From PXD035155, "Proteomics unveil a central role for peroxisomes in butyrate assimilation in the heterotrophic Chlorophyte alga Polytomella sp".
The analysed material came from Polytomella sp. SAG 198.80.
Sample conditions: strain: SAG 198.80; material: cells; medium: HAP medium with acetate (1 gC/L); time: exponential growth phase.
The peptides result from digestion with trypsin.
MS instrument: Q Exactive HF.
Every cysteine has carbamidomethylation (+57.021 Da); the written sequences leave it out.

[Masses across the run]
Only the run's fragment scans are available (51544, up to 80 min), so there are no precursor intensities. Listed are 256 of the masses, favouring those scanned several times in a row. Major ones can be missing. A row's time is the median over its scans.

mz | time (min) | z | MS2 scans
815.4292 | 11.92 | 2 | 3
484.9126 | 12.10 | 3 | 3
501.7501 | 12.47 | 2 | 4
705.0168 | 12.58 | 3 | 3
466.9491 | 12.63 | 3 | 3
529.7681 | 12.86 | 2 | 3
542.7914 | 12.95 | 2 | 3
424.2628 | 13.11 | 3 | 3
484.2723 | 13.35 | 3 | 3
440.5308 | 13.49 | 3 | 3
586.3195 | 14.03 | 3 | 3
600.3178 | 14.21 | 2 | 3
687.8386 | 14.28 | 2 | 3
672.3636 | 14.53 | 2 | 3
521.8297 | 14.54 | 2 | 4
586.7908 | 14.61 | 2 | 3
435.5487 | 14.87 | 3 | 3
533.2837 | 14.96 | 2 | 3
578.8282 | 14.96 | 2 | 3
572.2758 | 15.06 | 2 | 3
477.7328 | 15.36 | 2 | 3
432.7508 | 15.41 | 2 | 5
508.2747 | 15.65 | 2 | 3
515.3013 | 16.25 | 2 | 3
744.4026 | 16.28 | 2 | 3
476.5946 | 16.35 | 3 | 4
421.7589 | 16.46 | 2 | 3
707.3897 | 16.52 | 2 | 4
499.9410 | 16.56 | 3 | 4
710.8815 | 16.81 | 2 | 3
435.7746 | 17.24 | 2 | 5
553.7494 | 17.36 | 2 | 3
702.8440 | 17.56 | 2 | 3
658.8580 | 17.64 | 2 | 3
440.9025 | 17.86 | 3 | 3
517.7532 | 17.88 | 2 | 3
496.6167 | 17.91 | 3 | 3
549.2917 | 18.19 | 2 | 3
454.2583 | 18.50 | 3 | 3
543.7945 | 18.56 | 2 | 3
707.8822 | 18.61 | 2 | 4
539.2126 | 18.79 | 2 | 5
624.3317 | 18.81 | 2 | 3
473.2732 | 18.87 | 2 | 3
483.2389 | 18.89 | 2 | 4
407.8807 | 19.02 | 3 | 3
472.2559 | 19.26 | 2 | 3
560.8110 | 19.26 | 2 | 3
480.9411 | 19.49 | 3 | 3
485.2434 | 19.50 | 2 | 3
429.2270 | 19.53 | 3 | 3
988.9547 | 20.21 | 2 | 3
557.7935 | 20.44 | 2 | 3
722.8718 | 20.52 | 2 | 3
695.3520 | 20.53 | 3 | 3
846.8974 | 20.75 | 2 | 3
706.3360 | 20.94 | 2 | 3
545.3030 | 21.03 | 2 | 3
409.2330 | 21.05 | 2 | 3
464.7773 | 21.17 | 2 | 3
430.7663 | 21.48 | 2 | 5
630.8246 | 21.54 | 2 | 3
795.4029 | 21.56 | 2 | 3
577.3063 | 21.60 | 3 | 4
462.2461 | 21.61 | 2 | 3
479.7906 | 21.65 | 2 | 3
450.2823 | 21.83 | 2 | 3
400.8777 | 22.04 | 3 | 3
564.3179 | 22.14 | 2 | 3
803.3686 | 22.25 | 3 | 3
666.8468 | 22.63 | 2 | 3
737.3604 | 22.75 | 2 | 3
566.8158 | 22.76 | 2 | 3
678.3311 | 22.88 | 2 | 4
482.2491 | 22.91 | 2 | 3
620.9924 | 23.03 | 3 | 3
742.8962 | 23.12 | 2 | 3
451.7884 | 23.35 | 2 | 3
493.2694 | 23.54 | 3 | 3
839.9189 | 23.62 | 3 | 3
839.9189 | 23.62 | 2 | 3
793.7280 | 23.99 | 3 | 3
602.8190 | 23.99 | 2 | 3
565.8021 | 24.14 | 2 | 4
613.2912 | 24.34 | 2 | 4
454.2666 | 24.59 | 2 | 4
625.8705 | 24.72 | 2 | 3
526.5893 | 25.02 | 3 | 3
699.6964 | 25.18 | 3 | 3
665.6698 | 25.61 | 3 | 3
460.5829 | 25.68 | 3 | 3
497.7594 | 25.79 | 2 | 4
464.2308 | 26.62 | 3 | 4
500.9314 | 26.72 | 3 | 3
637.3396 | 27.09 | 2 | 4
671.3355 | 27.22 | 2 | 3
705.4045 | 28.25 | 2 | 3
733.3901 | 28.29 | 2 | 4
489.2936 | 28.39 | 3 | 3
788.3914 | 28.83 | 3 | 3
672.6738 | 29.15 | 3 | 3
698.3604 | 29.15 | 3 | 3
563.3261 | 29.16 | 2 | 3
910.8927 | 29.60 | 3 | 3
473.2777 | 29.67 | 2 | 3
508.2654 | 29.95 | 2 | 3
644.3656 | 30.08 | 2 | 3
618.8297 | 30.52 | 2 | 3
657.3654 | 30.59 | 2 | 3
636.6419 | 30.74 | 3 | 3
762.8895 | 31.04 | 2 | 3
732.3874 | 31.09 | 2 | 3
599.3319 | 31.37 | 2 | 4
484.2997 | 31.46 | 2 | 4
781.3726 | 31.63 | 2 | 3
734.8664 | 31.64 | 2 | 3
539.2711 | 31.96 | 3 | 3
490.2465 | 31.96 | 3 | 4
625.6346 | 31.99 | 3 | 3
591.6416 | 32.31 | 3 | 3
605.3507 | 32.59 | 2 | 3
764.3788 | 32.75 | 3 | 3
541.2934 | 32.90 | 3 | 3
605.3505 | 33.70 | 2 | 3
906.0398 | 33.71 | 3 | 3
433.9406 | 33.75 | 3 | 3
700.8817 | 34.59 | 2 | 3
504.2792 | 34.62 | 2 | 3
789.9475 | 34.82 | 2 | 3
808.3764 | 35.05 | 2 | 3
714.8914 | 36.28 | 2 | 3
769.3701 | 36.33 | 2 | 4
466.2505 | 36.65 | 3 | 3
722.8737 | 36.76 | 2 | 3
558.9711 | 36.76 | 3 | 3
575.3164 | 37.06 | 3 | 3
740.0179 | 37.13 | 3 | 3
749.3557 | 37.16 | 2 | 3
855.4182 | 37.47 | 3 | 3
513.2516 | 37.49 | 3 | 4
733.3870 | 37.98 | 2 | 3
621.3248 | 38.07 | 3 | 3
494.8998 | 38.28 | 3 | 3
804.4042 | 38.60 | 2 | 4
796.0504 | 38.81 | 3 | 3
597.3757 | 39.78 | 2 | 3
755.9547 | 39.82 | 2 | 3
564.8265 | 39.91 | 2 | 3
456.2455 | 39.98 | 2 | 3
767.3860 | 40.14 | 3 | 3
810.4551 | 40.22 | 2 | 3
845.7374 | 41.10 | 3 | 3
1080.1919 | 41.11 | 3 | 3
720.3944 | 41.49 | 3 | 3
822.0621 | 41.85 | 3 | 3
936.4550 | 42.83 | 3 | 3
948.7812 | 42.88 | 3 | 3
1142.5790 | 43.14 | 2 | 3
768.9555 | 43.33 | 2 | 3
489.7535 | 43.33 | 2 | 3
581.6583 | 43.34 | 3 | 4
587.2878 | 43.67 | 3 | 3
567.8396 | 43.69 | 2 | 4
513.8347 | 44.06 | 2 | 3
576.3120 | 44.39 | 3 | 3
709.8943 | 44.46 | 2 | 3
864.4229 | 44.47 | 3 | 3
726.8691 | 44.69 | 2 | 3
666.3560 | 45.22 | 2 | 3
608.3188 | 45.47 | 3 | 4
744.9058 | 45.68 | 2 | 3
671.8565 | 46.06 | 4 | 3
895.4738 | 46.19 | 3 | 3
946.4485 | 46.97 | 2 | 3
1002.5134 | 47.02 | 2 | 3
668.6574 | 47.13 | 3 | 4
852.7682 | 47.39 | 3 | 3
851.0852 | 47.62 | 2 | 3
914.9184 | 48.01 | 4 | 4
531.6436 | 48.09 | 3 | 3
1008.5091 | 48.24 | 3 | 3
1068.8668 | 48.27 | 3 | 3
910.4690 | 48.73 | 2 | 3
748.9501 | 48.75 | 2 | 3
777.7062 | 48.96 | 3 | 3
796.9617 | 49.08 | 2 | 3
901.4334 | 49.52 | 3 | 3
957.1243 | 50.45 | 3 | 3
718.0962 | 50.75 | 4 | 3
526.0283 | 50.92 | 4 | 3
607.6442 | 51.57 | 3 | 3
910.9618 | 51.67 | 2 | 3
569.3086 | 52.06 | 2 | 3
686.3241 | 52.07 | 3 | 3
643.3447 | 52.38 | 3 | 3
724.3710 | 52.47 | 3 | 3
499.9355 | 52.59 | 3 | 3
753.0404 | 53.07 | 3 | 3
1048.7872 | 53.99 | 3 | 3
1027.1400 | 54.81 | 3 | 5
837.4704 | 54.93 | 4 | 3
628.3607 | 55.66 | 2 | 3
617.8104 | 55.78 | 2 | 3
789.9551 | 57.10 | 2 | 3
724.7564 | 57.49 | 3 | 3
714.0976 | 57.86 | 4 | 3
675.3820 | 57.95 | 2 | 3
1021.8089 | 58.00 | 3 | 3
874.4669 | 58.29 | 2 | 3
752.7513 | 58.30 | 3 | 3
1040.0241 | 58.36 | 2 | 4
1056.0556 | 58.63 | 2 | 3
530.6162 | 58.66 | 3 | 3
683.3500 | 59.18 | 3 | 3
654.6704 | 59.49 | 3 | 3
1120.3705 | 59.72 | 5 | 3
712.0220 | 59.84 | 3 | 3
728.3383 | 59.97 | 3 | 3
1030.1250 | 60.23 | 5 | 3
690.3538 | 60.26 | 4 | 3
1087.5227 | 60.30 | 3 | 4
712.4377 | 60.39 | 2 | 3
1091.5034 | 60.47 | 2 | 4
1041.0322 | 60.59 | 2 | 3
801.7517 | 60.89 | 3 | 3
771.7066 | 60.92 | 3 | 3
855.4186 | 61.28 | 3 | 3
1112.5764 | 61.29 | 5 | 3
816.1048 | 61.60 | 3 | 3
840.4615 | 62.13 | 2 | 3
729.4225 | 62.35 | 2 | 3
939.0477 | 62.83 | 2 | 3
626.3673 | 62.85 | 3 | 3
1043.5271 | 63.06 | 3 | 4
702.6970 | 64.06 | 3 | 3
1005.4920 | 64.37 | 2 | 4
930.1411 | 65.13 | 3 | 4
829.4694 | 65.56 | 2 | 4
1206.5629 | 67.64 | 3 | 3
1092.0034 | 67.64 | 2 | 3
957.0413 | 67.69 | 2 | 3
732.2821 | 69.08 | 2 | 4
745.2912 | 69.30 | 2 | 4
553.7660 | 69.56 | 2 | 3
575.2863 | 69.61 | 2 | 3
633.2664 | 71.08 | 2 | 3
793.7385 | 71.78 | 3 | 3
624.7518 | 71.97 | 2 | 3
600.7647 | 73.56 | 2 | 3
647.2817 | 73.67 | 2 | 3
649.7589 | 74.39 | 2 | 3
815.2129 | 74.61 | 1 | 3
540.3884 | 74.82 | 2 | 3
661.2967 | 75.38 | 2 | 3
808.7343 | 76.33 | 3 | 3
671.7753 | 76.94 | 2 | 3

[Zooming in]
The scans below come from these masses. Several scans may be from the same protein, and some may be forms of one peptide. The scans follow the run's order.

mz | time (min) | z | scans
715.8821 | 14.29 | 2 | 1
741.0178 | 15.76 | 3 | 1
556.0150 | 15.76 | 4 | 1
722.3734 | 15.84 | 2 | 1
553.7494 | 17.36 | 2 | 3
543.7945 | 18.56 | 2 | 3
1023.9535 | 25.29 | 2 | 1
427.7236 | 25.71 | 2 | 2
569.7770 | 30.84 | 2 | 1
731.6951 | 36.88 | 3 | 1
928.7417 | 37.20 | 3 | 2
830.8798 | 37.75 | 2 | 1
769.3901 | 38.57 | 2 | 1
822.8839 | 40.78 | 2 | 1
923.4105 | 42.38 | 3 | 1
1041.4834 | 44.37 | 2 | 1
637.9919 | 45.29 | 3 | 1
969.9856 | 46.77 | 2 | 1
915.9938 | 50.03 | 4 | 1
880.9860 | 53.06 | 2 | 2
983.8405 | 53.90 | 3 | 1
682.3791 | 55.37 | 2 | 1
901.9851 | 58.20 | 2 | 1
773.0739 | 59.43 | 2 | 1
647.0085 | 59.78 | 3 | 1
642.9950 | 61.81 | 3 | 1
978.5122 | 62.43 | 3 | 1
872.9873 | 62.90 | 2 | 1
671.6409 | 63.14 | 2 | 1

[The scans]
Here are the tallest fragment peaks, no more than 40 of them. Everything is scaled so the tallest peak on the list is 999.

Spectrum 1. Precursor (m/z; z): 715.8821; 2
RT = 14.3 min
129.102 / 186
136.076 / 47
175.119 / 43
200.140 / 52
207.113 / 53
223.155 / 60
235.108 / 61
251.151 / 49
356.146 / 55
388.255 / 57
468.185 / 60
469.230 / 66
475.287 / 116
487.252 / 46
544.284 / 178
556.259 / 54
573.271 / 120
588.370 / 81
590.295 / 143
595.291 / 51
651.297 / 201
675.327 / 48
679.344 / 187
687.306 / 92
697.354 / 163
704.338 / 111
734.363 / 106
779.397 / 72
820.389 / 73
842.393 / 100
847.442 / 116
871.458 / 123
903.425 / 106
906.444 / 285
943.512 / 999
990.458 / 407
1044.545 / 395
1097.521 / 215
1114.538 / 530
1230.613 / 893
Proposed sequence: AKGETPEEISGLAK with an M+1 precursor
Est. probability: 90%
Protein: anthranilate phosphoribosyltransferase (PPAR00522_LOCUS7589, A0A7S0UT03, Polytomella parva)
Identified fragments: 129.102: y(1)-H2O; 200.140: b(2); 356.146: internal PEE; 388.255: y(4); 469.230: b(9)-H2O++; 475.287: y(5); 487.252: b(5); 556.259: internal PEEIS; 588.370: y(6); 842.393: b(8); 943.512: y(9); 1044.545: y(10); 1230.613: y(12)

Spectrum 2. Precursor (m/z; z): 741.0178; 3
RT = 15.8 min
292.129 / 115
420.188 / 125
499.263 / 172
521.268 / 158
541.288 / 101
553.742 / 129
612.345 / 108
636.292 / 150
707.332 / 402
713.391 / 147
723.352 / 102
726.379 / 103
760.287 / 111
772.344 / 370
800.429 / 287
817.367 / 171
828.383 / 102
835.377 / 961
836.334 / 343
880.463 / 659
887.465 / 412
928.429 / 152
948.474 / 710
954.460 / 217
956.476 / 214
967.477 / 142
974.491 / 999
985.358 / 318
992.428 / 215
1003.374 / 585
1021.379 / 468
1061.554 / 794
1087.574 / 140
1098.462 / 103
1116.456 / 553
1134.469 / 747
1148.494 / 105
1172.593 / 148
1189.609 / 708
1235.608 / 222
Proposed sequence: FGSESHDSSSLLSSSTLSHQK
Est. probability: 99%
Protein: Alpha,alpha-trehalose-phosphate synthase (UDP-forming) (PPAR00522_LOCUS19753, A0A7S0VJU0, Polytomella parva)
Identified fragments: 292.129: b(3); 499.263: y(4); 612.345: y(5); 713.391: y(6); 760.287: b(7); 800.429: y(7); 887.465: y(8); 956.476: y(9)-H2O; 974.491: y(9); 1003.374: b(10)-H2O; 1021.379: b(10); 1087.574: y(10); 1116.456: b(11)-H2O; 1134.469: b(11)
Further peaks fit a co-eluting peptide: YQQLLQADSTASR, charge 2, m/z 740.88; its peaks: 420.188: b(3); 521.268: y(5); 636.292: y(6); 707.332: y(7); 948.474: y(9); 1061.554: y(10); 1189.609: y(11)

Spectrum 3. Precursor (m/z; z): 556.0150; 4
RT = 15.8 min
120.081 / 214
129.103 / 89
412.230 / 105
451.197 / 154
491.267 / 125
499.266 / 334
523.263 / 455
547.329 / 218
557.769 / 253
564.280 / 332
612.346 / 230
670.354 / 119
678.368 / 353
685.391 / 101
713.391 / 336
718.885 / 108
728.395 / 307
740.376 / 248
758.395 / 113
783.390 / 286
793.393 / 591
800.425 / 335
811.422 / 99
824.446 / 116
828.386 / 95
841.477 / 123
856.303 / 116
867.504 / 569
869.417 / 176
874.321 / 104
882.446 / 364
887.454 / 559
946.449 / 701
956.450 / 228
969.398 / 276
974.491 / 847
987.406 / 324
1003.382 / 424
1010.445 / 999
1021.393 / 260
The same neutral mass as scan 2, in a different charge state and at about the same time. Shared peaks include that scan's b(10), y(4), y(5), y(6), y(7), y(8) and y(9).
Proposed sequence: FGSESHDSSSLLSSSTLSHQK
Est. probability: 90%
Protein: Alpha,alpha-trehalose-phosphate synthase (UDP-forming) (PPAR00522_LOCUS19753, A0A7S0VJU0, Polytomella parva)
Identified fragments: 120.081: Imm-F; 129.103: y(1)-H2O; 412.230: y(3); 499.266: y(4); 612.346: y(5); 713.391: y(6); 783.390: y(7)-NH3; 800.425: y(7); 887.454: y(8); 956.450: y(18)-H2O++; 974.491: y(9); 1003.382: b(10)-H2O; 1021.393: b(10)

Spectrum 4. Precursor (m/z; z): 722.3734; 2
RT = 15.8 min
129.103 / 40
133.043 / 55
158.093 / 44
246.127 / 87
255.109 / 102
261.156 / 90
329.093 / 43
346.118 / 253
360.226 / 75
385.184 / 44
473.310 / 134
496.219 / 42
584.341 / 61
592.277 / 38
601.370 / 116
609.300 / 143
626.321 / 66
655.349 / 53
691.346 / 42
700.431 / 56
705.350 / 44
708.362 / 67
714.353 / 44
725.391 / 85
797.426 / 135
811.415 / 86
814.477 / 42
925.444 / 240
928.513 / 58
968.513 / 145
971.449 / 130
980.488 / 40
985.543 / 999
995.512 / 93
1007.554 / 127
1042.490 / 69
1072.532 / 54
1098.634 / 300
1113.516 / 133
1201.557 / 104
Proposed sequence: NACIGNNVQLVNK
Est. probability: 99%
Protein: glucose-1-phosphate adenylyltransferase (PPAR00522_LOCUS6179, A0A6U0V060, Polytomella parva)
Identified fragments: 129.103: y(1)-H2O; 133.043: Imm-C(cam); 158.093: a(2); 261.156: y(2); 329.093: b(3)-NH3; 346.118: b(3); 360.226: y(3); 385.184: internal GNNV; 473.310: y(4); 584.341: y(5)-NH3; 601.370: y(5); 700.431: y(6); 814.477: y(7); 928.513: y(8); 968.513: y(9)-NH3; 971.449: b(9); 985.543: y(9); 1098.634: y(10)

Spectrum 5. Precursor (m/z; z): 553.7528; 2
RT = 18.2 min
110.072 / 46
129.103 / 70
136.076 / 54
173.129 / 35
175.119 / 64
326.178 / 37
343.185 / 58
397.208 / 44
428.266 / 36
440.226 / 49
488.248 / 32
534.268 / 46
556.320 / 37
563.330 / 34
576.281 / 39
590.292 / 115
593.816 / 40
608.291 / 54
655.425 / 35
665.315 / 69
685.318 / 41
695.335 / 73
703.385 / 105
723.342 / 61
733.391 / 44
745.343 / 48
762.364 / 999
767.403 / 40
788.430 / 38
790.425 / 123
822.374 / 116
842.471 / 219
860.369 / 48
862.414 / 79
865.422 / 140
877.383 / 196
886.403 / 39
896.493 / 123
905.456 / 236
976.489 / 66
Proposed sequence: TQDPMEVMR
Est. probability: 99%
Protein: cGMP-dependent protein kinase (PPAR00522_LOCUS3358, A0A7S0USJ8, Polytomella parva)
Identified fragments: 175.119: y(1); 534.268: y(4); 665.315: y(5); 745.343: y(6)-NH3; 762.364: y(6); 860.369: y(7)-NH3; 877.383: y(7)
Further peaks fit a co-eluting peptide: MADSFNVPAR, charge 2, m/z 554.27; its peaks: 556.320: y(5); 703.385: y(6); 790.425: y(7); 976.489: y(9)

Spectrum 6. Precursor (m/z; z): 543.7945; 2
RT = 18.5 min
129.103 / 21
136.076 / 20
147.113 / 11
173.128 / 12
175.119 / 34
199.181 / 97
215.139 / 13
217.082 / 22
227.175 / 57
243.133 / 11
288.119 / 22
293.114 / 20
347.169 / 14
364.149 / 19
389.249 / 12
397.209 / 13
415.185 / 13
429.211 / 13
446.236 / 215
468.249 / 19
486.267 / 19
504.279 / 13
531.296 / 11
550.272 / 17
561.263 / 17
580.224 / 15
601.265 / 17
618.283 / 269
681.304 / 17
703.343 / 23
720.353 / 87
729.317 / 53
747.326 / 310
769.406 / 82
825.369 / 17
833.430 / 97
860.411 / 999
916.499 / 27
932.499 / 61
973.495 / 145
Proposed sequence: IILEGDVGDR
Est. probability: 99%
Protein: cGMP-dependent protein kinase (PPAR00522_LOCUS3358, A0A7S0USJ8, Polytomella parva)
Identified fragments: 175.119: y(1); 199.181: a(2); 215.139: internal LE-CO; 227.175: b(2); 243.133: internal LE; 347.169: y(3); 415.185: internal LEGD; 429.211: y(4)-NH3; 446.236: y(4); 561.263: y(5); 618.283: y(6); 729.317: y(7)-H2O; 747.326: y(7); 860.411: y(8); 973.495: y(9)

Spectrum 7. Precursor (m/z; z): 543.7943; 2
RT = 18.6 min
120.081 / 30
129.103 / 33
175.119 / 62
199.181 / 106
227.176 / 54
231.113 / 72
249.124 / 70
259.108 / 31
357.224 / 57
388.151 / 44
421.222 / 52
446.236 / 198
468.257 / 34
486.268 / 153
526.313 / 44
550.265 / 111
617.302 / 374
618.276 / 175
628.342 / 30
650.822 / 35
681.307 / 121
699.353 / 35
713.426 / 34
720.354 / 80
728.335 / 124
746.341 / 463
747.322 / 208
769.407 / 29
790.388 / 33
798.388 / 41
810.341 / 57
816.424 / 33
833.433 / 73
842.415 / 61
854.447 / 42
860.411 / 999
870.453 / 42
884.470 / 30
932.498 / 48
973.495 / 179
Same precursor as scan 6 and at about the same time. Shared peaks include that scan's b(2), y(1), y(4), y(7), y(8) and y(9).
Proposed sequence: IILEGDVGDR
Est. probability: 99%
Protein: cGMP-dependent protein kinase (PPAR00522_LOCUS3358, A0A7S0USJ8, Polytomella parva)
Identified fragments: 175.119: y(1); 199.181: a(2); 227.176: b(2); 446.236: y(4); 747.322: y(7); 860.411: y(8); 973.495: y(9)

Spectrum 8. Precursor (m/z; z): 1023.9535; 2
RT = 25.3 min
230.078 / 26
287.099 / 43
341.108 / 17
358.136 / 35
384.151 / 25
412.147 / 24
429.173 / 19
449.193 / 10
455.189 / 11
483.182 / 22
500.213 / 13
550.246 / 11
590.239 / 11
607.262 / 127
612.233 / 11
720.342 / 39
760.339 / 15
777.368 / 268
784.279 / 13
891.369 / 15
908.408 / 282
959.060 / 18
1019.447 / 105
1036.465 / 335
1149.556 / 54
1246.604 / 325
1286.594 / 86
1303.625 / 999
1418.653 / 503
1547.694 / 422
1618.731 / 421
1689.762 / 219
Proposed sequence: NDGAAAEDGPIQMGLGTNCR
Est. probability: 99%
Protein: glucose-1-phosphate adenylyltransferase (PPAR00522_LOCUS6179, A0A6U0V060, Polytomella parva)
Identified fragments: 230.078: b(2); 287.099: b(3); 341.108: b(4)-NH3; 358.136: b(4); 412.147: b(5)-NH3; 429.173: b(5); 449.193: y(3); 483.182: b(6)-NH3; 500.213: b(6); 550.246: y(4); 590.239: y(5)-NH3; 607.262: y(5); 612.233: b(7)-NH3; 720.342: y(6); 760.339: y(7)-NH3; 777.368: y(7); 784.279: b(9)-NH3; 908.408: y(8); 1019.447: y(9)-NH3; 1036.465: y(9); 1149.556: y(10); 1246.604: y(11); 1286.594: y(12)-NH3; 1303.625: y(12); 1418.653: y(13); 1547.694: y(14); 1618.731: y(15); 1689.762: y(16)

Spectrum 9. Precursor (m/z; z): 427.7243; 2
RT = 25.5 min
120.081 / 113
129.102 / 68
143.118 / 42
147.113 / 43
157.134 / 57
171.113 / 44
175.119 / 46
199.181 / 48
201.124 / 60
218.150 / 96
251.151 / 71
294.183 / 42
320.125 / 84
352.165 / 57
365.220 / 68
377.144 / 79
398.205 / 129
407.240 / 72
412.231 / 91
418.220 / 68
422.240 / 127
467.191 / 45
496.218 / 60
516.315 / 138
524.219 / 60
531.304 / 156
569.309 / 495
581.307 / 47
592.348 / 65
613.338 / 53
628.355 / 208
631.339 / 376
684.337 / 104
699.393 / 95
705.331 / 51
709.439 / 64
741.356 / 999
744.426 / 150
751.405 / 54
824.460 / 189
Proposed sequence: LGDFGFAK
Est. probability: 99%
Protein: cGMP-dependent protein kinase (PPAR00522_LOCUS3358, A0A7S0USJ8, Polytomella parva)
Identified fragments: 120.081: Imm-F; 129.102: y(1)-H2O; 143.118: a(2); 147.113: y(1); 171.113: b(2); 201.124: y(2)-NH3; 218.150: y(2); 320.125: internal GDF; 352.165: internal FGF; 365.220: y(3); 377.144: internal GDFG; 422.240: y(4); 467.191: internal DFGF; 569.309: y(5); 684.337: y(6); 741.356: y(7)
Further peaks fit a co-eluting peptide: GVAPLWGR, charge 2, m/z 428.25; its peaks: 175.119: y(1); 418.220: y(3); 531.304: y(4); 628.355: y(5); 699.393: y(6)

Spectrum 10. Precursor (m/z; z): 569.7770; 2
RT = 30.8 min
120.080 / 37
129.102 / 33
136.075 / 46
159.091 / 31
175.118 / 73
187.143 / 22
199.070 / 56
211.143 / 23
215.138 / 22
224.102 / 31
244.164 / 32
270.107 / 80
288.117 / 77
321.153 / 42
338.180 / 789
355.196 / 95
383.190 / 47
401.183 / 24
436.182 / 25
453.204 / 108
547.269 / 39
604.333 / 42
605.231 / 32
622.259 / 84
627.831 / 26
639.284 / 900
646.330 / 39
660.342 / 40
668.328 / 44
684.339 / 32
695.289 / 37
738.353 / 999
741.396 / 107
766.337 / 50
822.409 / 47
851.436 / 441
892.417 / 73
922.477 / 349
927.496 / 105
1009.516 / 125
Proposed sequence: ESALVWDYR
Est. probability: 99%
Protein: Alpha,alpha-trehalose-phosphate synthase (UDP-forming) (PPAR00522_LOCUS19753, A0A7S0VJU0, Polytomella parva)
Identified fragments: 136.075: Imm-Y; 159.091: Imm-W; 175.118: y(1); 199.070: b(2)-H2O; 270.107: b(3)-H2O; 288.117: b(3); 321.153: y(2)-NH3; 338.180: y(2); 383.190: b(4)-H2O; 401.183: internal VWD; 436.182: y(3)-NH3; 453.204: y(3); 622.259: y(4)-NH3; 639.284: y(4); 738.353: y(5); 851.436: y(6); 922.477: y(7)

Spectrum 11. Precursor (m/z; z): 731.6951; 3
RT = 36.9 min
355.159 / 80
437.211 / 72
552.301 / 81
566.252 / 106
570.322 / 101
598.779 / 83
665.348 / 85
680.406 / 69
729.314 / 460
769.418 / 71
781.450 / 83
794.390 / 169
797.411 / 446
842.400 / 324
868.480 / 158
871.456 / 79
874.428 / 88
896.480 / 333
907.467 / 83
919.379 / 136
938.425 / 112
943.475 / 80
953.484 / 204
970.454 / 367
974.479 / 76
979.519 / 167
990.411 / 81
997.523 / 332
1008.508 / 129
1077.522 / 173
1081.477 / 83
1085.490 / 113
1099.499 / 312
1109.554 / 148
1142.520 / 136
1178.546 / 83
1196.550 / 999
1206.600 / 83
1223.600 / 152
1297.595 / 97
Proposed sequence: TDVREPVVTPEQLYEFDR
Est. probability: 99%
Protein: cGMP-dependent protein kinase (PPAR00522_LOCUS3358, A0A7S0USJ8, Polytomella parva)
Identified fragments: 355.159: internal PEQ; 437.211: y(3); 566.252: y(4); 598.779: y(9)++; 729.314: y(5); 769.418: a(7); 797.411: b(7); 842.400: y(6); 868.480: a(8); 896.480: b(8); 970.454: y(7); 979.519: b(9)-H2O; 997.523: b(9); 1081.477: y(8)-H2O; 1099.499: y(8); 1178.546: y(9)-H2O; 1196.550: y(9); 1206.600: b(11)-NH3; 1297.595: y(10)

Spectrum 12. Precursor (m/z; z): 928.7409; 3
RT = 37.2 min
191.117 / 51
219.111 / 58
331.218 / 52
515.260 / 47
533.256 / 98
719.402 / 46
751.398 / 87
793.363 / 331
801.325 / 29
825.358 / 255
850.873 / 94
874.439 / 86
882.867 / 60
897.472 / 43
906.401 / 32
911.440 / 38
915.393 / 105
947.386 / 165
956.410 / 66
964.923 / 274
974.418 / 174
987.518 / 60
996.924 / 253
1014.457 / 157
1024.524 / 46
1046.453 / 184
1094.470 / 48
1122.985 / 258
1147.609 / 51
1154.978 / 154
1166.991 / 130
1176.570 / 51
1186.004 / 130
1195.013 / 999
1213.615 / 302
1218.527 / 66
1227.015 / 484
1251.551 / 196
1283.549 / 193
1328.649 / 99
Proposed sequence: AFIGSGCVVEDSVVM[+15.9949]GADYYDSDRR
Est. probability: 90%
Protein: glucose-1-phosphate adenylyltransferase (PPAR00522_LOCUS6179, A0A6U0V060, Polytomella parva)
Identified fragments: 191.117: a(2); 219.111: b(2); 331.218: y(2); 515.260: b(6)-H2O; 533.256: b(6); 793.363: y(6)-H2O; 825.358: y(14)++; 850.873: y(15)-CH4SO++; 882.867: y(15)++; 915.393: y(16)-CH4SO++; 947.386: y(16)++; 956.410: y(7)-H2O; 964.923: y(17)-CH4SO++; 974.418: y(7); 996.924: y(17)++; 1014.457: y(18)-CH4SO++; 1046.453: y(18)++; 1122.985: y(20)-CH4SO++; 1154.978: y(20)++; 1195.013: y(22)-CH4SO++; 1227.015: y(22)++; 1251.551: y(23)-CH4SO++; 1283.549: y(23)++

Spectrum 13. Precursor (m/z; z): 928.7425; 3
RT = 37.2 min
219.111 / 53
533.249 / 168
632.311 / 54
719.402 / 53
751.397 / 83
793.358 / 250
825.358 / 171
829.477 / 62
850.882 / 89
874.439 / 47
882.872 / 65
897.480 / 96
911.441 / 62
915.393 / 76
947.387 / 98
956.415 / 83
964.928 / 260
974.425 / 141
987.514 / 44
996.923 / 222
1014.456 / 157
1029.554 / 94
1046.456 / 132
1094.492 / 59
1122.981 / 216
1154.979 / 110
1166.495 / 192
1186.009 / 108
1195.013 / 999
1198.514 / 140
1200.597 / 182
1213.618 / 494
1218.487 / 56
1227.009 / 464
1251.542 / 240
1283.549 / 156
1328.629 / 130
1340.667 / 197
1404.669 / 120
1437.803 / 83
Same precursor as scan 12 and at about the same time. Recurring here: that scan's y(14)++, y(15)++, y(16)++, y(17)++, y(18)++, y(20)++, y(22)++ and y(23)++.
Proposed sequence: AFIGSGCVVEDSVVM[+15.9949]GADYYDSDRR
Est. probability: 90%
Protein: glucose-1-phosphate adenylyltransferase (PPAR00522_LOCUS6179, A0A6U0V060, Polytomella parva)
Identified fragments: 219.111: b(2); 793.358: y(6)-H2O; 825.358: y(14)++; 882.872: y(15)++; 915.393: y(16)-CH4SO++; 947.387: y(16)++; 956.415: y(7)-H2O; 964.928: y(17)-CH4SO++; 974.425: y(7); 996.923: y(17)++; 1014.456: y(18)-CH4SO++; 1046.456: y(18)++; 1122.981: y(20)-CH4SO++; 1154.979: y(20)++; 1166.495: y(21)-CH4SO++; 1195.013: y(22)-CH4SO++; 1198.514: y(21)++; 1218.487: y(22)-NH3++; 1227.009: y(22)++; 1283.549: y(23)++

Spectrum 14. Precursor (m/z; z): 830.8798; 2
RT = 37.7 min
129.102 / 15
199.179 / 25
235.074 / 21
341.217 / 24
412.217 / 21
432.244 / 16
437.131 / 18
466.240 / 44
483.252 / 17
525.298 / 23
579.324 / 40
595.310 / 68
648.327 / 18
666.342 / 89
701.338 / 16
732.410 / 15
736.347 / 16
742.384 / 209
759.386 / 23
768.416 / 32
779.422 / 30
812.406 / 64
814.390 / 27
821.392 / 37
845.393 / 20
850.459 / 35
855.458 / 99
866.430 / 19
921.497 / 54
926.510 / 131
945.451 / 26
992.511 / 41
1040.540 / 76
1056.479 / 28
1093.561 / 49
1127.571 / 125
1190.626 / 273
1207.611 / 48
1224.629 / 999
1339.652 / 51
Proposed sequence: M[+15.9949]SSDPSNAIYLFSGR
Est. probability: 99%
Protein: Alpha,alpha-trehalose-phosphate synthase (UDP-forming) (PPAR00522_LOCUS19753, A0A7S0VJU0, Polytomella parva)
Identified fragments: 235.074: b(2); 437.131: b(4); 466.240: y(4); 483.252: internal PSNAI; 579.324: y(5); 742.384: y(6); 855.458: y(7); 926.510: y(8); 1040.540: y(9); 1127.571: y(10); 1207.611: y(11)-NH3; 1224.629: y(11); 1339.652: y(12)

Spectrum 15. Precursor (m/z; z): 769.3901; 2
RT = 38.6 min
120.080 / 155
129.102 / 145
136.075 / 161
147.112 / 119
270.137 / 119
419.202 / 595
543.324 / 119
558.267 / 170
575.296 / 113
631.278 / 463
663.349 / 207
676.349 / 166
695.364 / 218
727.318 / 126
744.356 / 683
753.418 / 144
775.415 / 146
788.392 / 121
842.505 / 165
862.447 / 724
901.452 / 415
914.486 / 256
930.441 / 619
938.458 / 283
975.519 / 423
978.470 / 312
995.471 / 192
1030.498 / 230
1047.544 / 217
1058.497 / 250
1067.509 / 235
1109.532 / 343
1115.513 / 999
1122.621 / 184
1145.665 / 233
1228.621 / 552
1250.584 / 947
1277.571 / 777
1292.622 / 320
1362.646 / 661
Proposed sequence: RFDPDLWQGYIK
Est. probability: 98%
Protein: Alpha,alpha-trehalose-phosphate synthase (UDP-forming) (PPAR00522_LOCUS19753, A0A7S0VJU0, Polytomella parva)
Identified fragments: 120.080: Imm-F; 129.102: y(1)-H2O; 136.075: Imm-Y; 147.112: y(1); 419.202: b(3); 558.267: b(9)++; 631.278: b(5); 744.356: b(6); 930.441: b(7); 1030.498: a(8); 1058.497: b(8); 1115.513: b(9)

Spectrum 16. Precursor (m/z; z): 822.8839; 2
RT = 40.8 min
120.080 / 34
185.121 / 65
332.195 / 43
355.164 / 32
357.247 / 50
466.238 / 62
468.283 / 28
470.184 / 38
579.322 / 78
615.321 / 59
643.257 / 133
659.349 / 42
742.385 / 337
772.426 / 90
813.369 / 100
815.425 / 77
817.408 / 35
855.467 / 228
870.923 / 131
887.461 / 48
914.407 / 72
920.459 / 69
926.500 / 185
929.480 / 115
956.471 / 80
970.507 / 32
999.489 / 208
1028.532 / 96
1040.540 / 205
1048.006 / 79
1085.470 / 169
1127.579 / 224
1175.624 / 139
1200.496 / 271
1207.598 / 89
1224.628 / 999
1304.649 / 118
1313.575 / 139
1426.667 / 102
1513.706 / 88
Against scan 14, the neutral mass is about 15.99 Da lighter. Shared peaks include that scan's y(4), y(5), y(6), y(7), y(8), y(9), y(10) and y(11).
Proposed sequence: MSSDPSNAIYLFSGR
Est. probability: 99%
Protein: Alpha,alpha-trehalose-phosphate synthase (UDP-forming) (PPAR00522_LOCUS19753, A0A7S0VJU0, Polytomella parva)
Identified fragments: 120.080: Imm-F; 466.238: y(4); 579.322: y(5); 742.385: y(6); 855.467: y(7); 926.500: y(8); 1040.540: y(9); 1127.579: y(10); 1207.598: y(11)-NH3; 1224.628: y(11); 1426.667: y(13); 1513.706: y(14)

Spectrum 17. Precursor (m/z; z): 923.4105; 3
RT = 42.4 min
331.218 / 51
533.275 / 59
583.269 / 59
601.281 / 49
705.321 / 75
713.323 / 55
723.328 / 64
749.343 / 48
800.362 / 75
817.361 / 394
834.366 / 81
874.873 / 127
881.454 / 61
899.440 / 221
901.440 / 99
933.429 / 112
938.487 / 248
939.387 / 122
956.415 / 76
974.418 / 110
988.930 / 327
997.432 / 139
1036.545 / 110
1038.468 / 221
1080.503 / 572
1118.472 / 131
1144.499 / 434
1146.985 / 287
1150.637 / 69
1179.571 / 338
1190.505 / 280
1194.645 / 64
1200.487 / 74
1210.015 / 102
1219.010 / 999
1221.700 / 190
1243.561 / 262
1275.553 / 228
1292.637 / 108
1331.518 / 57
Relative to scan 12, the neutral mass is about 15.99 Da lighter. Shared peaks include scan 12's y(2) and y(7). Moved by the same mass, divided by the ion's charge: that scan's y(14)++ to 817.361, y(15)++ to 874.873, y(16)++ to 939.387, y(17)++ to 988.930, y(18)++ to 1038.468.
Proposed sequence: AFIGSGCVVEDSVVMGADYYDSDRR
Est. probability: 99%
Protein: glucose-1-phosphate adenylyltransferase (PPAR00522_LOCUS6179, A0A6U0V060, Polytomella parva)
Identified fragments: 331.218: y(2); 533.275: b(6); 817.361: y(14)++; 874.873: y(15)++; 939.387: y(16)++; 956.415: y(7)-H2O; 974.418: y(7); 988.930: y(17)++; 1038.468: y(18)++; 1118.472: y(19)++; 1146.985: y(20)++; 1190.505: y(21)++; 1200.487: y(10)-NH3; 1210.015: y(22)-H2O++; 1219.010: y(22)++; 1275.553: y(23)++; 1331.518: y(11)-NH3
Further peaks fit a co-eluting peptide: TAEDALVFVEGM[+15.9949]QFDR, charge 2, m/z 922.42; its peaks: 601.281: b(6); 997.432: y(8); 1144.499: y(9); 1243.561: y(10)

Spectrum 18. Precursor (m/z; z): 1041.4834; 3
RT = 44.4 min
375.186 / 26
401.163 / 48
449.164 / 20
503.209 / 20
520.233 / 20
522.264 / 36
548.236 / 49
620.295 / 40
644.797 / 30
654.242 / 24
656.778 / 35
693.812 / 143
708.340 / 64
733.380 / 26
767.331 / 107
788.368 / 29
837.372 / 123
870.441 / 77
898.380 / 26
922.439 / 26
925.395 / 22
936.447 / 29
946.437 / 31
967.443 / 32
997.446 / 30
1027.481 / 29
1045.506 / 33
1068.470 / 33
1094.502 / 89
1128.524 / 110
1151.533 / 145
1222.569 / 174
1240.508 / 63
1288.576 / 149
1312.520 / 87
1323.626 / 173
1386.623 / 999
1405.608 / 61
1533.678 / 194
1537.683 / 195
Proposed sequence: STGELKGDGTVTFEDPYTAGSAVEWFNNK with an M+2 precursor
Est. probability: 90%
Protein: RRM domain-containing protein (PPAR00522_LOCUS16056, A0A7S0YJD3, Polytomella parva)
Identified fragments: 522.264: y(4); 708.340: y(5); 788.368: b(8); 837.372: y(6); 936.447: y(7); 946.437: b(10); 1027.481: b(11)-H2O; 1045.506: b(11); 1094.502: y(9); 1151.533: y(10); 1222.569: y(11); 1323.626: y(12); 1537.683: b(15)

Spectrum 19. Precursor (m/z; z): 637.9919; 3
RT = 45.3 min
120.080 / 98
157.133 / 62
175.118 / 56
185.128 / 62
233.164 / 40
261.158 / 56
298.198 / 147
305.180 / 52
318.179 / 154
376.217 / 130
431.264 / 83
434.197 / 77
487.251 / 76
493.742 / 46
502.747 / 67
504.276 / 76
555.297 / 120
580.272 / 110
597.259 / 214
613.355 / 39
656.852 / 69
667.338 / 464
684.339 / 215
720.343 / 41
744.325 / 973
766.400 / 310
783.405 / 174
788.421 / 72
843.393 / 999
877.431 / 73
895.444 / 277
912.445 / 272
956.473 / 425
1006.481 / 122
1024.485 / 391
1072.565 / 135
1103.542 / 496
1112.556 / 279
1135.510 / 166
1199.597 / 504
Proposed sequence: ALLVDTFQEEVYQAGTK
Est. probability: 99%
Protein: cGMP-dependent protein kinase (PPAR00522_LOCUS3358, A0A7S0USJ8, Polytomella parva)
Identified fragments: 120.080: Imm-F; 157.133: a(2); 185.128: b(2); 305.180: y(3); 376.217: y(4); 487.251: y(5)-NH3; 504.276: y(5); 613.355: b(6); 667.338: y(6); 766.400: y(7); 877.431: y(8)-H2O; 895.444: y(8); 912.445: y(16)-NH3++; 1006.481: y(9)-H2O; 1024.485: y(9)

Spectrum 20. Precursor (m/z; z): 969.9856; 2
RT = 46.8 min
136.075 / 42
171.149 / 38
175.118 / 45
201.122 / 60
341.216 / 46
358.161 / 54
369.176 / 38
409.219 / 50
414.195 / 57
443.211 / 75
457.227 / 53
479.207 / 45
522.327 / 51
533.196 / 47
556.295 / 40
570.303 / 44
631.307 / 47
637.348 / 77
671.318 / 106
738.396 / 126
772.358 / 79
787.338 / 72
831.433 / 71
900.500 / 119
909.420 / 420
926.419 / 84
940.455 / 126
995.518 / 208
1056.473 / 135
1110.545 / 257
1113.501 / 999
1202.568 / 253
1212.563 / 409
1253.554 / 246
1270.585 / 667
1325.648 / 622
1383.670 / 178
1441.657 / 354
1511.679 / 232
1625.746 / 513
Proposed sequence: SLLNADLVGFHTFDYAR
Est. probability: 99%
Protein: Alpha,alpha-trehalose-phosphate synthase (UDP-forming) (PPAR00522_LOCUS19753, A0A7S0VJU0, Polytomella parva)
Identified fragments: 136.075: Imm-Y; 175.118: y(1); 201.122: b(2); 341.216: internal LLN; 409.219: y(3); 414.195: internal LNAD; 671.318: y(5); 772.358: y(6); 909.420: y(7); 1056.473: y(8); 1113.501: y(9); 1212.563: y(10); 1325.648: y(11); 1625.746: y(14)

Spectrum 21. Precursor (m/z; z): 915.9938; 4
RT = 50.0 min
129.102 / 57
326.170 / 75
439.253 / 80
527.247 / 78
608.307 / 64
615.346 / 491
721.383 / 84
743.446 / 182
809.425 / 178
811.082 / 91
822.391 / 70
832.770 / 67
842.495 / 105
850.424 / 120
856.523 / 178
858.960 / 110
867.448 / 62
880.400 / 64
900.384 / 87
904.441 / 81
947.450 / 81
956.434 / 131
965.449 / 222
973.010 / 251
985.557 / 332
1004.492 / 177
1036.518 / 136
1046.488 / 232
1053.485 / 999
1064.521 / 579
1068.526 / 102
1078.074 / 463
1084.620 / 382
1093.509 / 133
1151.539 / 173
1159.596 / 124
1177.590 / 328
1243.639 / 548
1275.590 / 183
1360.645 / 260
Proposed sequence: ELLDHLEDVLSNKPVEIVGGSQGFVEIKPQGVSK
Est. probability: 90%
Protein: Alpha,alpha-trehalose-phosphate synthase (UDP-forming) (PPAR00522_LOCUS19753, A0A7S0VJU0, Polytomella parva)
Identified fragments: 129.102: y(1)-H2O; 326.170: internal PVE; 439.253: internal PVEI; 608.307: b(5); 615.346: y(6); 721.383: b(6); 743.446: y(7); 809.425: y(16)++; 850.424: b(7); 856.523: y(8); 858.960: y(17)++; 947.450: b(8)-H2O; 965.449: b(8); 973.010: b(17)++; 985.557: y(9); 1036.518: a(9); 1046.488: b(9)-H2O; 1064.521: b(9); 1078.074: y(21)++; 1084.620: y(10); 1159.596: b(10)-H2O; 1177.590: b(10); 1360.645: b(12)-H2O

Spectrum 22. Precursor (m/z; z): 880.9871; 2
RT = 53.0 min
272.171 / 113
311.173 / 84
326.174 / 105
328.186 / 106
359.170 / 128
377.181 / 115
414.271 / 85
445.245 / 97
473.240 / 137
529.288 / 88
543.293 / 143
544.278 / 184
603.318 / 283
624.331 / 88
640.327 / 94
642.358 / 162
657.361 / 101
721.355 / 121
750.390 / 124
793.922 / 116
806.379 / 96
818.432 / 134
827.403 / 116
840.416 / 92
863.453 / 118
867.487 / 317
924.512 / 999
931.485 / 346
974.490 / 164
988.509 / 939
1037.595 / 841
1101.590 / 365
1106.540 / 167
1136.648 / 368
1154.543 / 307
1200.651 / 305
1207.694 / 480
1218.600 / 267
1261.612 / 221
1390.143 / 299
Proposed sequence: QTFIAVLGPLQDIM[+15.9949]AK
Est. probability: 90%
Protein: cGMP-dependent protein kinase (PPAR00522_LOCUS3358, A0A7S0USJ8, Polytomella parva)
Identified fragments: 359.170: b(3)-H2O; 377.181: b(3); 414.271: y(4)-CH4SO; 473.240: b(4)-NH3; 543.293: b(5)-H2O; 544.278: b(5)-NH3; 642.358: b(6)-H2O; 721.355: y(6); 867.487: y(8)-CH4SO; 924.512: y(9)-CH4SO; 931.485: y(8); 988.509: y(9); 1037.595: y(10)-CH4SO; 1101.590: y(10); 1200.651: y(11); 1207.694: y(12)-CH4SO

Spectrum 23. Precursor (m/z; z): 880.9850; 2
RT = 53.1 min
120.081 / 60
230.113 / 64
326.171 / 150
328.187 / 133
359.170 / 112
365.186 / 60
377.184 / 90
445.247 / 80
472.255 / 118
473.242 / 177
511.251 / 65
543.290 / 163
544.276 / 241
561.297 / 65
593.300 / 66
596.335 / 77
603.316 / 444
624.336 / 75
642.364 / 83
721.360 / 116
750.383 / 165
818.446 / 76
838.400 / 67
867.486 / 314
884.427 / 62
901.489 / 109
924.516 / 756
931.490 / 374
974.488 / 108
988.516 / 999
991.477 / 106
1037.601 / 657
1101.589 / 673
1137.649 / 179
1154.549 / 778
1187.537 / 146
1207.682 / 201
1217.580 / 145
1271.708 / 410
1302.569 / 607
Same precursor as scan 22 and at about the same time. Recurring here: scan 22's b(3), y(6), y(8), y(9) and y(10).
Proposed sequence: QTFIAVLGPLQDIM[+15.9949]AK
Est. probability: 99%
Protein: cGMP-dependent protein kinase (PPAR00522_LOCUS3358, A0A7S0USJ8, Polytomella parva)
Identified fragments: 120.081: Imm-F; 230.113: b(2); 359.170: b(3)-H2O; 365.186: y(3); 377.184: b(3); 472.255: b(4)-H2O; 473.242: b(4)-NH3; 543.290: b(5)-H2O; 544.276: b(5)-NH3; 561.297: b(5); 593.300: y(5); 642.364: b(6)-H2O; 721.360: y(6); 924.516: y(9)-CH4SO; 931.490: y(8); 988.516: y(9); 1037.601: y(10)-CH4SO; 1101.589: y(10); 1271.708: y(12)

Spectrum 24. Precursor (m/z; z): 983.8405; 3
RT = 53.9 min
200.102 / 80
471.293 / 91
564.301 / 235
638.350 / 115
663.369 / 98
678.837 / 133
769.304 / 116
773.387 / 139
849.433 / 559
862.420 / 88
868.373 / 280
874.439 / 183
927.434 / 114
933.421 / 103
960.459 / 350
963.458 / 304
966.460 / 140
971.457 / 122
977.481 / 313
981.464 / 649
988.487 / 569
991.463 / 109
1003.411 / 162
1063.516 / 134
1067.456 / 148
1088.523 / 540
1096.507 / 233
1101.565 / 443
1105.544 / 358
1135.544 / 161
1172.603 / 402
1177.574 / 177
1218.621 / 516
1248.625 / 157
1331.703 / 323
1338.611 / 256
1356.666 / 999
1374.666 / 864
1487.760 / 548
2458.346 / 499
Proposed sequence: IVSEM[+15.9949]YEIPVAAGEILIQQGEVSSAATK
Est. probability: 90%
Protein: cGMP-dependent protein kinase (PPAR00522_LOCUS3358, A0A7S0USJ8, Polytomella parva)
Identified fragments: 200.102: internal AAG; 564.301: y(6); 663.369: y(7); 849.433: y(9); 868.373: b(7); 960.459: y(10)-NH3; 963.458: b(8)-H2O; 977.481: y(10); 981.464: b(8); 1088.523: y(11)-NH3; 1105.544: y(11); 1177.574: b(10); 1218.621: y(12); 1248.625: b(11); 1331.703: y(13)

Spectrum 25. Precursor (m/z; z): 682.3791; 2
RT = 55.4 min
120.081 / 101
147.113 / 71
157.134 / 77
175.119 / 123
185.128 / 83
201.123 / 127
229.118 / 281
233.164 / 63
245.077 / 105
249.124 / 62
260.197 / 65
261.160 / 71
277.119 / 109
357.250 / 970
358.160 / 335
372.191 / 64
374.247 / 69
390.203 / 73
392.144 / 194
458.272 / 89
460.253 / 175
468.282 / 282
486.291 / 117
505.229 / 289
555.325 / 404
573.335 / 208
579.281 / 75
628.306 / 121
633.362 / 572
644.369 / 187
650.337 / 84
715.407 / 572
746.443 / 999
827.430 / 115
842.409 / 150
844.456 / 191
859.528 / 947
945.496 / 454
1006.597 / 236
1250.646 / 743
Proposed sequence: IDEFIIFEPLK
Est. probability: 99%
Protein: Clp ATPase C-terminal domain-containing protein (PPAR00522_LOCUS362, A0A7S0YD48, Polytomella parva)
Identified fragments: 120.081: Imm-F; 147.113: y(1); 201.123: a(2); 229.118: b(2); 233.164: internal FI-CO; 245.077: internal DE; 249.124: internal EF-CO; 260.197: y(2); 261.160: internal FI; 277.119: internal EF; 357.250: y(3); 358.160: b(3); 372.191: internal EFI-H2O; 390.203: internal EFI; 392.144: internal DEF; 468.282: y(4)-H2O; 486.291: y(4); 505.229: b(4); 633.362: y(5); 746.443: y(6); 859.528: y(7); 1006.597: y(8)

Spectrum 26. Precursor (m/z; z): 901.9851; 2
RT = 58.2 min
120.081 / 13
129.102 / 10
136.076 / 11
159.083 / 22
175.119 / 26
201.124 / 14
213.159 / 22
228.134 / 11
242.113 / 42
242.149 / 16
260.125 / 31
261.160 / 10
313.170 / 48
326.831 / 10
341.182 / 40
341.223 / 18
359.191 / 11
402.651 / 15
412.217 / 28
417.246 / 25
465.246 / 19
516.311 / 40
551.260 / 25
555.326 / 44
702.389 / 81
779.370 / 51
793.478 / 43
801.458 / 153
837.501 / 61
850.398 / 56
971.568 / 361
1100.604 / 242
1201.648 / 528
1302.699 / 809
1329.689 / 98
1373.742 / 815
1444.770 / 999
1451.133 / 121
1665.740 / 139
Proposed sequence: SATVAATTEAVVWVLER
Est. probability: 99%
Protein: cGMP-dependent protein kinase (PPAR00522_LOCUS3358, A0A7S0USJ8, Polytomella parva)
Identified fragments: 175.119: y(1); 201.124: internal TV; 213.159: internal VL; 242.113: b(3)-H2O; 242.149: internal VAA; 260.125: b(3); 341.182: b(4)-H2O; 359.191: b(4); 412.217: b(5)-H2O; 417.246: y(3); 516.311: y(4); 702.389: y(5); 801.458: y(6); 971.568: y(8); 1100.604: y(9); 1201.648: y(10); 1302.699: y(11); 1373.742: y(12); 1444.770: y(13)

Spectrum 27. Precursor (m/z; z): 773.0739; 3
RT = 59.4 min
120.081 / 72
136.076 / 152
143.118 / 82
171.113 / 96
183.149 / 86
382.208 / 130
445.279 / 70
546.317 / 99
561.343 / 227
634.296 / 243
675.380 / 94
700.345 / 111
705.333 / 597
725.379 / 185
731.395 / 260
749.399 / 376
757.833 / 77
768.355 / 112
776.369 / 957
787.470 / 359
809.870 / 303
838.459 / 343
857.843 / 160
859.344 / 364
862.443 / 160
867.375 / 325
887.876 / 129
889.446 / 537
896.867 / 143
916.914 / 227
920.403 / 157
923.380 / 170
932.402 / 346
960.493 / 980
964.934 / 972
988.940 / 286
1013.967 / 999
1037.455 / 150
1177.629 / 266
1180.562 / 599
Proposed sequence: TGPVADALILNAGYALAACEVAR with an M+1 precursor
Est. probability: 85%
Protein: anthranilate phosphoribosyltransferase (PPAR00522_LOCUS7589, A0A7S0UT03, Polytomella parva)
Identified fragments: 136.076: Imm-Y; 634.296: y(5); 705.333: y(6); 725.379: b(8); 776.369: y(7); 838.459: b(9); 889.446: y(8); 960.493: y(9); 1180.562: y(11)

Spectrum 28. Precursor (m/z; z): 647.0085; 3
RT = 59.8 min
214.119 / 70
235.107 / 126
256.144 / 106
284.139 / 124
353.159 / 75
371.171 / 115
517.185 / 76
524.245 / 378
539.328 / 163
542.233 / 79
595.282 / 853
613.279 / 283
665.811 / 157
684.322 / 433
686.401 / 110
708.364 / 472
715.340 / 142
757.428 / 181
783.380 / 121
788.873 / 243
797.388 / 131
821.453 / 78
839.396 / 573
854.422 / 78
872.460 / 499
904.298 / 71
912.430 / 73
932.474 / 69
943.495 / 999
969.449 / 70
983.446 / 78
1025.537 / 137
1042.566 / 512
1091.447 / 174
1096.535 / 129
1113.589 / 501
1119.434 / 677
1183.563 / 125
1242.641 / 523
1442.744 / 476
Proposed sequence: VNPWSIEAVADAFHAAIK
Est. probability: 99%
Protein: Alpha,alpha-trehalose-phosphate synthase (UDP-forming) (PPAR00522_LOCUS19753, A0A7S0VJU0, Polytomella parva)
Identified fragments: 214.119: b(2); 256.144: internal PW-CO; 284.139: internal PW; 353.159: internal PWS-H2O; 371.171: internal PWS; 539.328: y(5); 686.401: y(6); 757.428: y(7); 872.460: y(8); 943.495: y(9); 1025.537: y(10)-NH3; 1042.566: y(10); 1113.589: y(11); 1242.641: y(12); 1442.744: y(14)

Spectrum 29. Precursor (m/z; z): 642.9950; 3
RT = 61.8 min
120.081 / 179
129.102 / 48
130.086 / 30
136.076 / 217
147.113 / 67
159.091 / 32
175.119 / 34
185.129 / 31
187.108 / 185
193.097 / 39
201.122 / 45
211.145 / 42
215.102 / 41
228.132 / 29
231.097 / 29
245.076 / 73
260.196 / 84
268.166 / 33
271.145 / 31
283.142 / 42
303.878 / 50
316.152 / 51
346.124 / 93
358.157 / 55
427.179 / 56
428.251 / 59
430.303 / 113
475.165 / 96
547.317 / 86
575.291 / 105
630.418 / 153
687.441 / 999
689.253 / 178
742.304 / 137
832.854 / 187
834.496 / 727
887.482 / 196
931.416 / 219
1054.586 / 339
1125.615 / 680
Proposed sequence: DVTEDEIAGYFGSIGILK
Est. probability: 99%
Protein: RRM domain-containing protein (PPAR00522_LOCUS16056, A0A7S0YJD3, Polytomella parva)
Identified fragments: 120.081: Imm-F; 129.102: y(1)-H2O; 130.086: y(1)-NH3; 136.076: Imm-Y; 147.113: y(1); 185.129: internal IA; 187.108: a(2); 201.122: internal VT; 215.102: b(2); 231.097: internal TE; 245.076: internal ED; 260.196: y(2); 316.152: b(3); 346.124: internal TED; 427.179: b(4)-H2O; 430.303: y(4); 475.165: internal TEDE; 630.418: y(6); 687.441: y(7); 689.253: b(6); 834.496: y(8); 1054.586: y(10); 1125.615: y(11)

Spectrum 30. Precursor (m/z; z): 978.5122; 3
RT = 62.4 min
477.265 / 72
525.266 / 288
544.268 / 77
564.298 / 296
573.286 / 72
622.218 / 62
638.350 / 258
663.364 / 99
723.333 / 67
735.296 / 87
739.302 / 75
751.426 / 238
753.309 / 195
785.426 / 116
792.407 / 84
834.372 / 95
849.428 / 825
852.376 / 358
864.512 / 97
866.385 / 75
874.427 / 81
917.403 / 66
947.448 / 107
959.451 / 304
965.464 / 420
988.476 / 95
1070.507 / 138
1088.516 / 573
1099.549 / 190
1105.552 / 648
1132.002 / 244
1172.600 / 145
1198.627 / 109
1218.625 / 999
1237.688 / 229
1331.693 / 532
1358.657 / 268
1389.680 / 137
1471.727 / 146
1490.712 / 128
Against scan 24, this peptide measures about 15.98 Da lighter. The peaks in common include that scan's y(6), y(7), y(9), y(11) and y(12). Moved by the same mass: scan 24's b(7) to 852.376, b(8) to 965.464.
Proposed sequence: IVSEMYEIPVAAGEILIQQGEVSSAATK
Est. probability: 90%
Protein: cGMP-dependent protein kinase (PPAR00522_LOCUS3358, A0A7S0USJ8, Polytomella parva)
Identified fragments: 477.265: y(5); 525.266: internal PVAAGE; 544.268: y(11)-H2O++; 564.298: y(6); 663.364: y(7); 723.333: b(6); 792.407: y(8); 834.372: b(7)-H2O; 849.428: y(9); 852.376: b(7); 947.448: b(8)-H2O; 965.464: b(8); 1088.516: y(11)-NH3; 1105.552: y(11); 1218.625: y(12)

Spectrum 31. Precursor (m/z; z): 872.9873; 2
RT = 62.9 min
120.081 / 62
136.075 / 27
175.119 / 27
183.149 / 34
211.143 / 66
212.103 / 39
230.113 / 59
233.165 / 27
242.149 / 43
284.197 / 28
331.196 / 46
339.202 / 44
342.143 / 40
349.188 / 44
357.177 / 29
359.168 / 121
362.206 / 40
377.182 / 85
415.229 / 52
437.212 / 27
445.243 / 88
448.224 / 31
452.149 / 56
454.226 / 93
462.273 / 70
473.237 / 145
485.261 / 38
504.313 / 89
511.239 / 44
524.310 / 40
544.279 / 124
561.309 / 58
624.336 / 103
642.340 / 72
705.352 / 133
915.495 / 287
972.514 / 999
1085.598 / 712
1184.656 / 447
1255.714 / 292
Against scan 23, this peptide measures about 16.00 Da lighter. Recurring here: scan 23's b(2), b(3) and b(5). Moved by the same mass: scan 23's y(3) to 349.188, y(6) to 705.352, y(8) to 915.495, y(9) to 972.514, y(10) to 1085.598.
Proposed sequence: QTFIAVLGPLQDIMAK
Est. probability: 99%
Protein: cGMP-dependent protein kinase (PPAR00522_LOCUS3358, A0A7S0USJ8, Polytomella parva)
Identified fragments: 120.081: Imm-F; 183.149: internal PL-CO; 211.143: internal PL; 212.103: b(2)-H2O; 230.113: b(2); 242.149: internal LQ; 284.197: internal IAV; 339.202: internal PLQ; 349.188: y(3); 357.177: internal LQD; 359.168: b(3)-H2O; 362.206: internal TFI; 377.182: b(3); 445.243: y(4)-NH3; 454.226: internal PLQD; 462.273: y(4); 473.237: b(4)-NH3; 544.279: b(5)-NH3; 561.309: b(5); 705.352: y(6); 915.495: y(8); 972.514: y(9); 1085.598: y(10); 1184.656: y(11); 1255.714: y(12)

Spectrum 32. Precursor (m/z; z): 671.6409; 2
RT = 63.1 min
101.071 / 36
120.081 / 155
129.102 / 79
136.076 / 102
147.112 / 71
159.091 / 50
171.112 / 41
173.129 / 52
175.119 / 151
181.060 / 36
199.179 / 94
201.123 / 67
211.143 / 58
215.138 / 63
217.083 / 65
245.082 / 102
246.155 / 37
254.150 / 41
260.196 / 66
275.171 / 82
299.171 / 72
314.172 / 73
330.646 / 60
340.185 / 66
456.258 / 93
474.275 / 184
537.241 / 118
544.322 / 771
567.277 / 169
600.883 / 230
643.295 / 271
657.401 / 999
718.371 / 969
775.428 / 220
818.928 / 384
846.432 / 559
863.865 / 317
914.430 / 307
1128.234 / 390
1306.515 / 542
Proposed sequence: not identified

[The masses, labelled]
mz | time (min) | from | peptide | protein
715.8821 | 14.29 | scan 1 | AKGETPEEISGLAK with an M+1 precursor | anthranilate phosphoribosyltransferase (A0A7S0UT03)
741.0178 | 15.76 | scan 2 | FGSESHDSSSLLSSSTLSHQK | Alpha,alpha-trehalose-phosphate synthase (UDP-forming) (A0A7S0VJU0)
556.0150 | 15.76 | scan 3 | FGSESHDSSSLLSSSTLSHQK | Alpha,alpha-trehalose-phosphate synthase (UDP-forming) (A0A7S0VJU0)
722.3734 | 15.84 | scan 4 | NACIGNNVQLVNK | glucose-1-phosphate adenylyltransferase (A0A6U0V060)
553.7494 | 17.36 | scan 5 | TQDPMEVMR | cGMP-dependent protein kinase (A0A7S0USJ8)
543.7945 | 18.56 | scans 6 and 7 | IILEGDVGDR | cGMP-dependent protein kinase (A0A7S0USJ8)
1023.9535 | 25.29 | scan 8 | NDGAAAEDGPIQMGLGTNCR | glucose-1-phosphate adenylyltransferase (A0A6U0V060)
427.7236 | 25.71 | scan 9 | LGDFGFAK | cGMP-dependent protein kinase (A0A7S0USJ8)
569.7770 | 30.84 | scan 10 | ESALVWDYR | Alpha,alpha-trehalose-phosphate synthase (UDP-forming) (A0A7S0VJU0)
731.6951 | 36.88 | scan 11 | TDVREPVVTPEQLYEFDR | cGMP-dependent protein kinase (A0A7S0USJ8)
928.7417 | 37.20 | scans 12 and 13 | AFIGSGCVVEDSVVM[+15.9949]GADYYDSDRR | glucose-1-phosphate adenylyltransferase (A0A6U0V060)
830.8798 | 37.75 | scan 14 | M[+15.9949]SSDPSNAIYLFSGR | Alpha,alpha-trehalose-phosphate synthase (UDP-forming) (A0A7S0VJU0)
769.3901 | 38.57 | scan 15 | RFDPDLWQGYIK | Alpha,alpha-trehalose-phosphate synthase (UDP-forming) (A0A7S0VJU0)
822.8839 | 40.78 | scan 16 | MSSDPSNAIYLFSGR | Alpha,alpha-trehalose-phosphate synthase (UDP-forming) (A0A7S0VJU0)
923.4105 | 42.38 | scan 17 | AFIGSGCVVEDSVVMGADYYDSDRR | glucose-1-phosphate adenylyltransferase (A0A6U0V060)
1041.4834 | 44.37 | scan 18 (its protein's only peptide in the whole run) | STGELKGDGTVTFEDPYTAGSAVEWFNNK with an M+2 precursor | RRM domain-containing protein (A0A7S0YJD3) (rests on one peptide)
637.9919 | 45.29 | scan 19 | ALLVDTFQEEVYQAGTK | cGMP-dependent protein kinase (A0A7S0USJ8)
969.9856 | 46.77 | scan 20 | SLLNADLVGFHTFDYAR | Alpha,alpha-trehalose-phosphate synthase (UDP-forming) (A0A7S0VJU0)
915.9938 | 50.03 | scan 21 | ELLDHLEDVLSNKPVEIVGGSQGFVEIKPQGVSK | Alpha,alpha-trehalose-phosphate synthase (UDP-forming) (A0A7S0VJU0)
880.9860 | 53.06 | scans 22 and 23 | QTFIAVLGPLQDIM[+15.9949]AK | cGMP-dependent protein kinase (A0A7S0USJ8)
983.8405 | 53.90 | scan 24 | IVSEM[+15.9949]YEIPVAAGEILIQQGEVSSAATK | cGMP-dependent protein kinase (A0A7S0USJ8)
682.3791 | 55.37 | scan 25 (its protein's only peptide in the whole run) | IDEFIIFEPLK | Clp ATPase C-terminal domain-containing protein (A0A7S0YD48) (rests on one peptide)
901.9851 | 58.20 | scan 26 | SATVAATTEAVVWVLER | cGMP-dependent protein kinase (A0A7S0USJ8)
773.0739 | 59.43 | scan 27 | TGPVADALILNAGYALAACEVAR with an M+1 precursor | anthranilate phosphoribosyltransferase (A0A7S0UT03)
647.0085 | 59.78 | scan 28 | VNPWSIEAVADAFHAAIK | Alpha,alpha-trehalose-phosphate synthase (UDP-forming) (A0A7S0VJU0)
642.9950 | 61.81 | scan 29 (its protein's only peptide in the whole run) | DVTEDEIAGYFGSIGILK | RRM domain-containing protein (A0A7S0YJD3) (rests on one peptide)
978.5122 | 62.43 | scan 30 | IVSEMYEIPVAAGEILIQQGEVSSAATK | cGMP-dependent protein kinase (A0A7S0USJ8)
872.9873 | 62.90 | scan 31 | QTFIAVLGPLQDIMAK | cGMP-dependent protein kinase (A0A7S0USJ8)
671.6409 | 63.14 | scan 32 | unknown | -

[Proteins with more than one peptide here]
- Scans 1 and 27: 2 peptides of anthranilate phosphoribosyltransferase (PPAR00522_LOCUS7589, A0A7S0UT03, Polytomella parva). These scans cover residues 96-109 and 332-354 of its 395 residues.
- Scans 2, 3, 10, 14, 15, 16, 20, 21 and 28: 7 peptides of Alpha,alpha-trehalose-phosphate synthase (UDP-forming) (PPAR00522_LOCUS19753, A0A7S0VJU0, Polytomella parva). These scans cover residues 162-173, 242-258, 478-495, 590-610, 635-649, 718-726 and 739-772 of its 950 residues.
- Scans 4, 8, 12, 13 and 17: 3 peptides of glucose-1-phosphate adenylyltransferase (PPAR00522_LOCUS6179, A0A6U0V060, Polytomella parva). These scans cover residues 443-467, 470-489 and 498-510 of its 545 residues.
- Scans 5, 6, 7, 9, 11, 19, 22, 23, 24, 26, 30 and 31: 8 peptides of cGMP-dependent protein kinase (PPAR00522_LOCUS3358, A0A7S0USJ8, Polytomella parva). These scans cover residues 78-105, 148-164, 201-227, 283-298, 551-558, 614-622 and 710-727 of its 732 residues.
- Scans 18 and 29: 2 peptides of RRM domain-containing protein (PPAR00522_LOCUS16056, A0A7S0YJD3, Polytomella parva). These scans cover residues 26-43 and 60-88 of its 127 residues.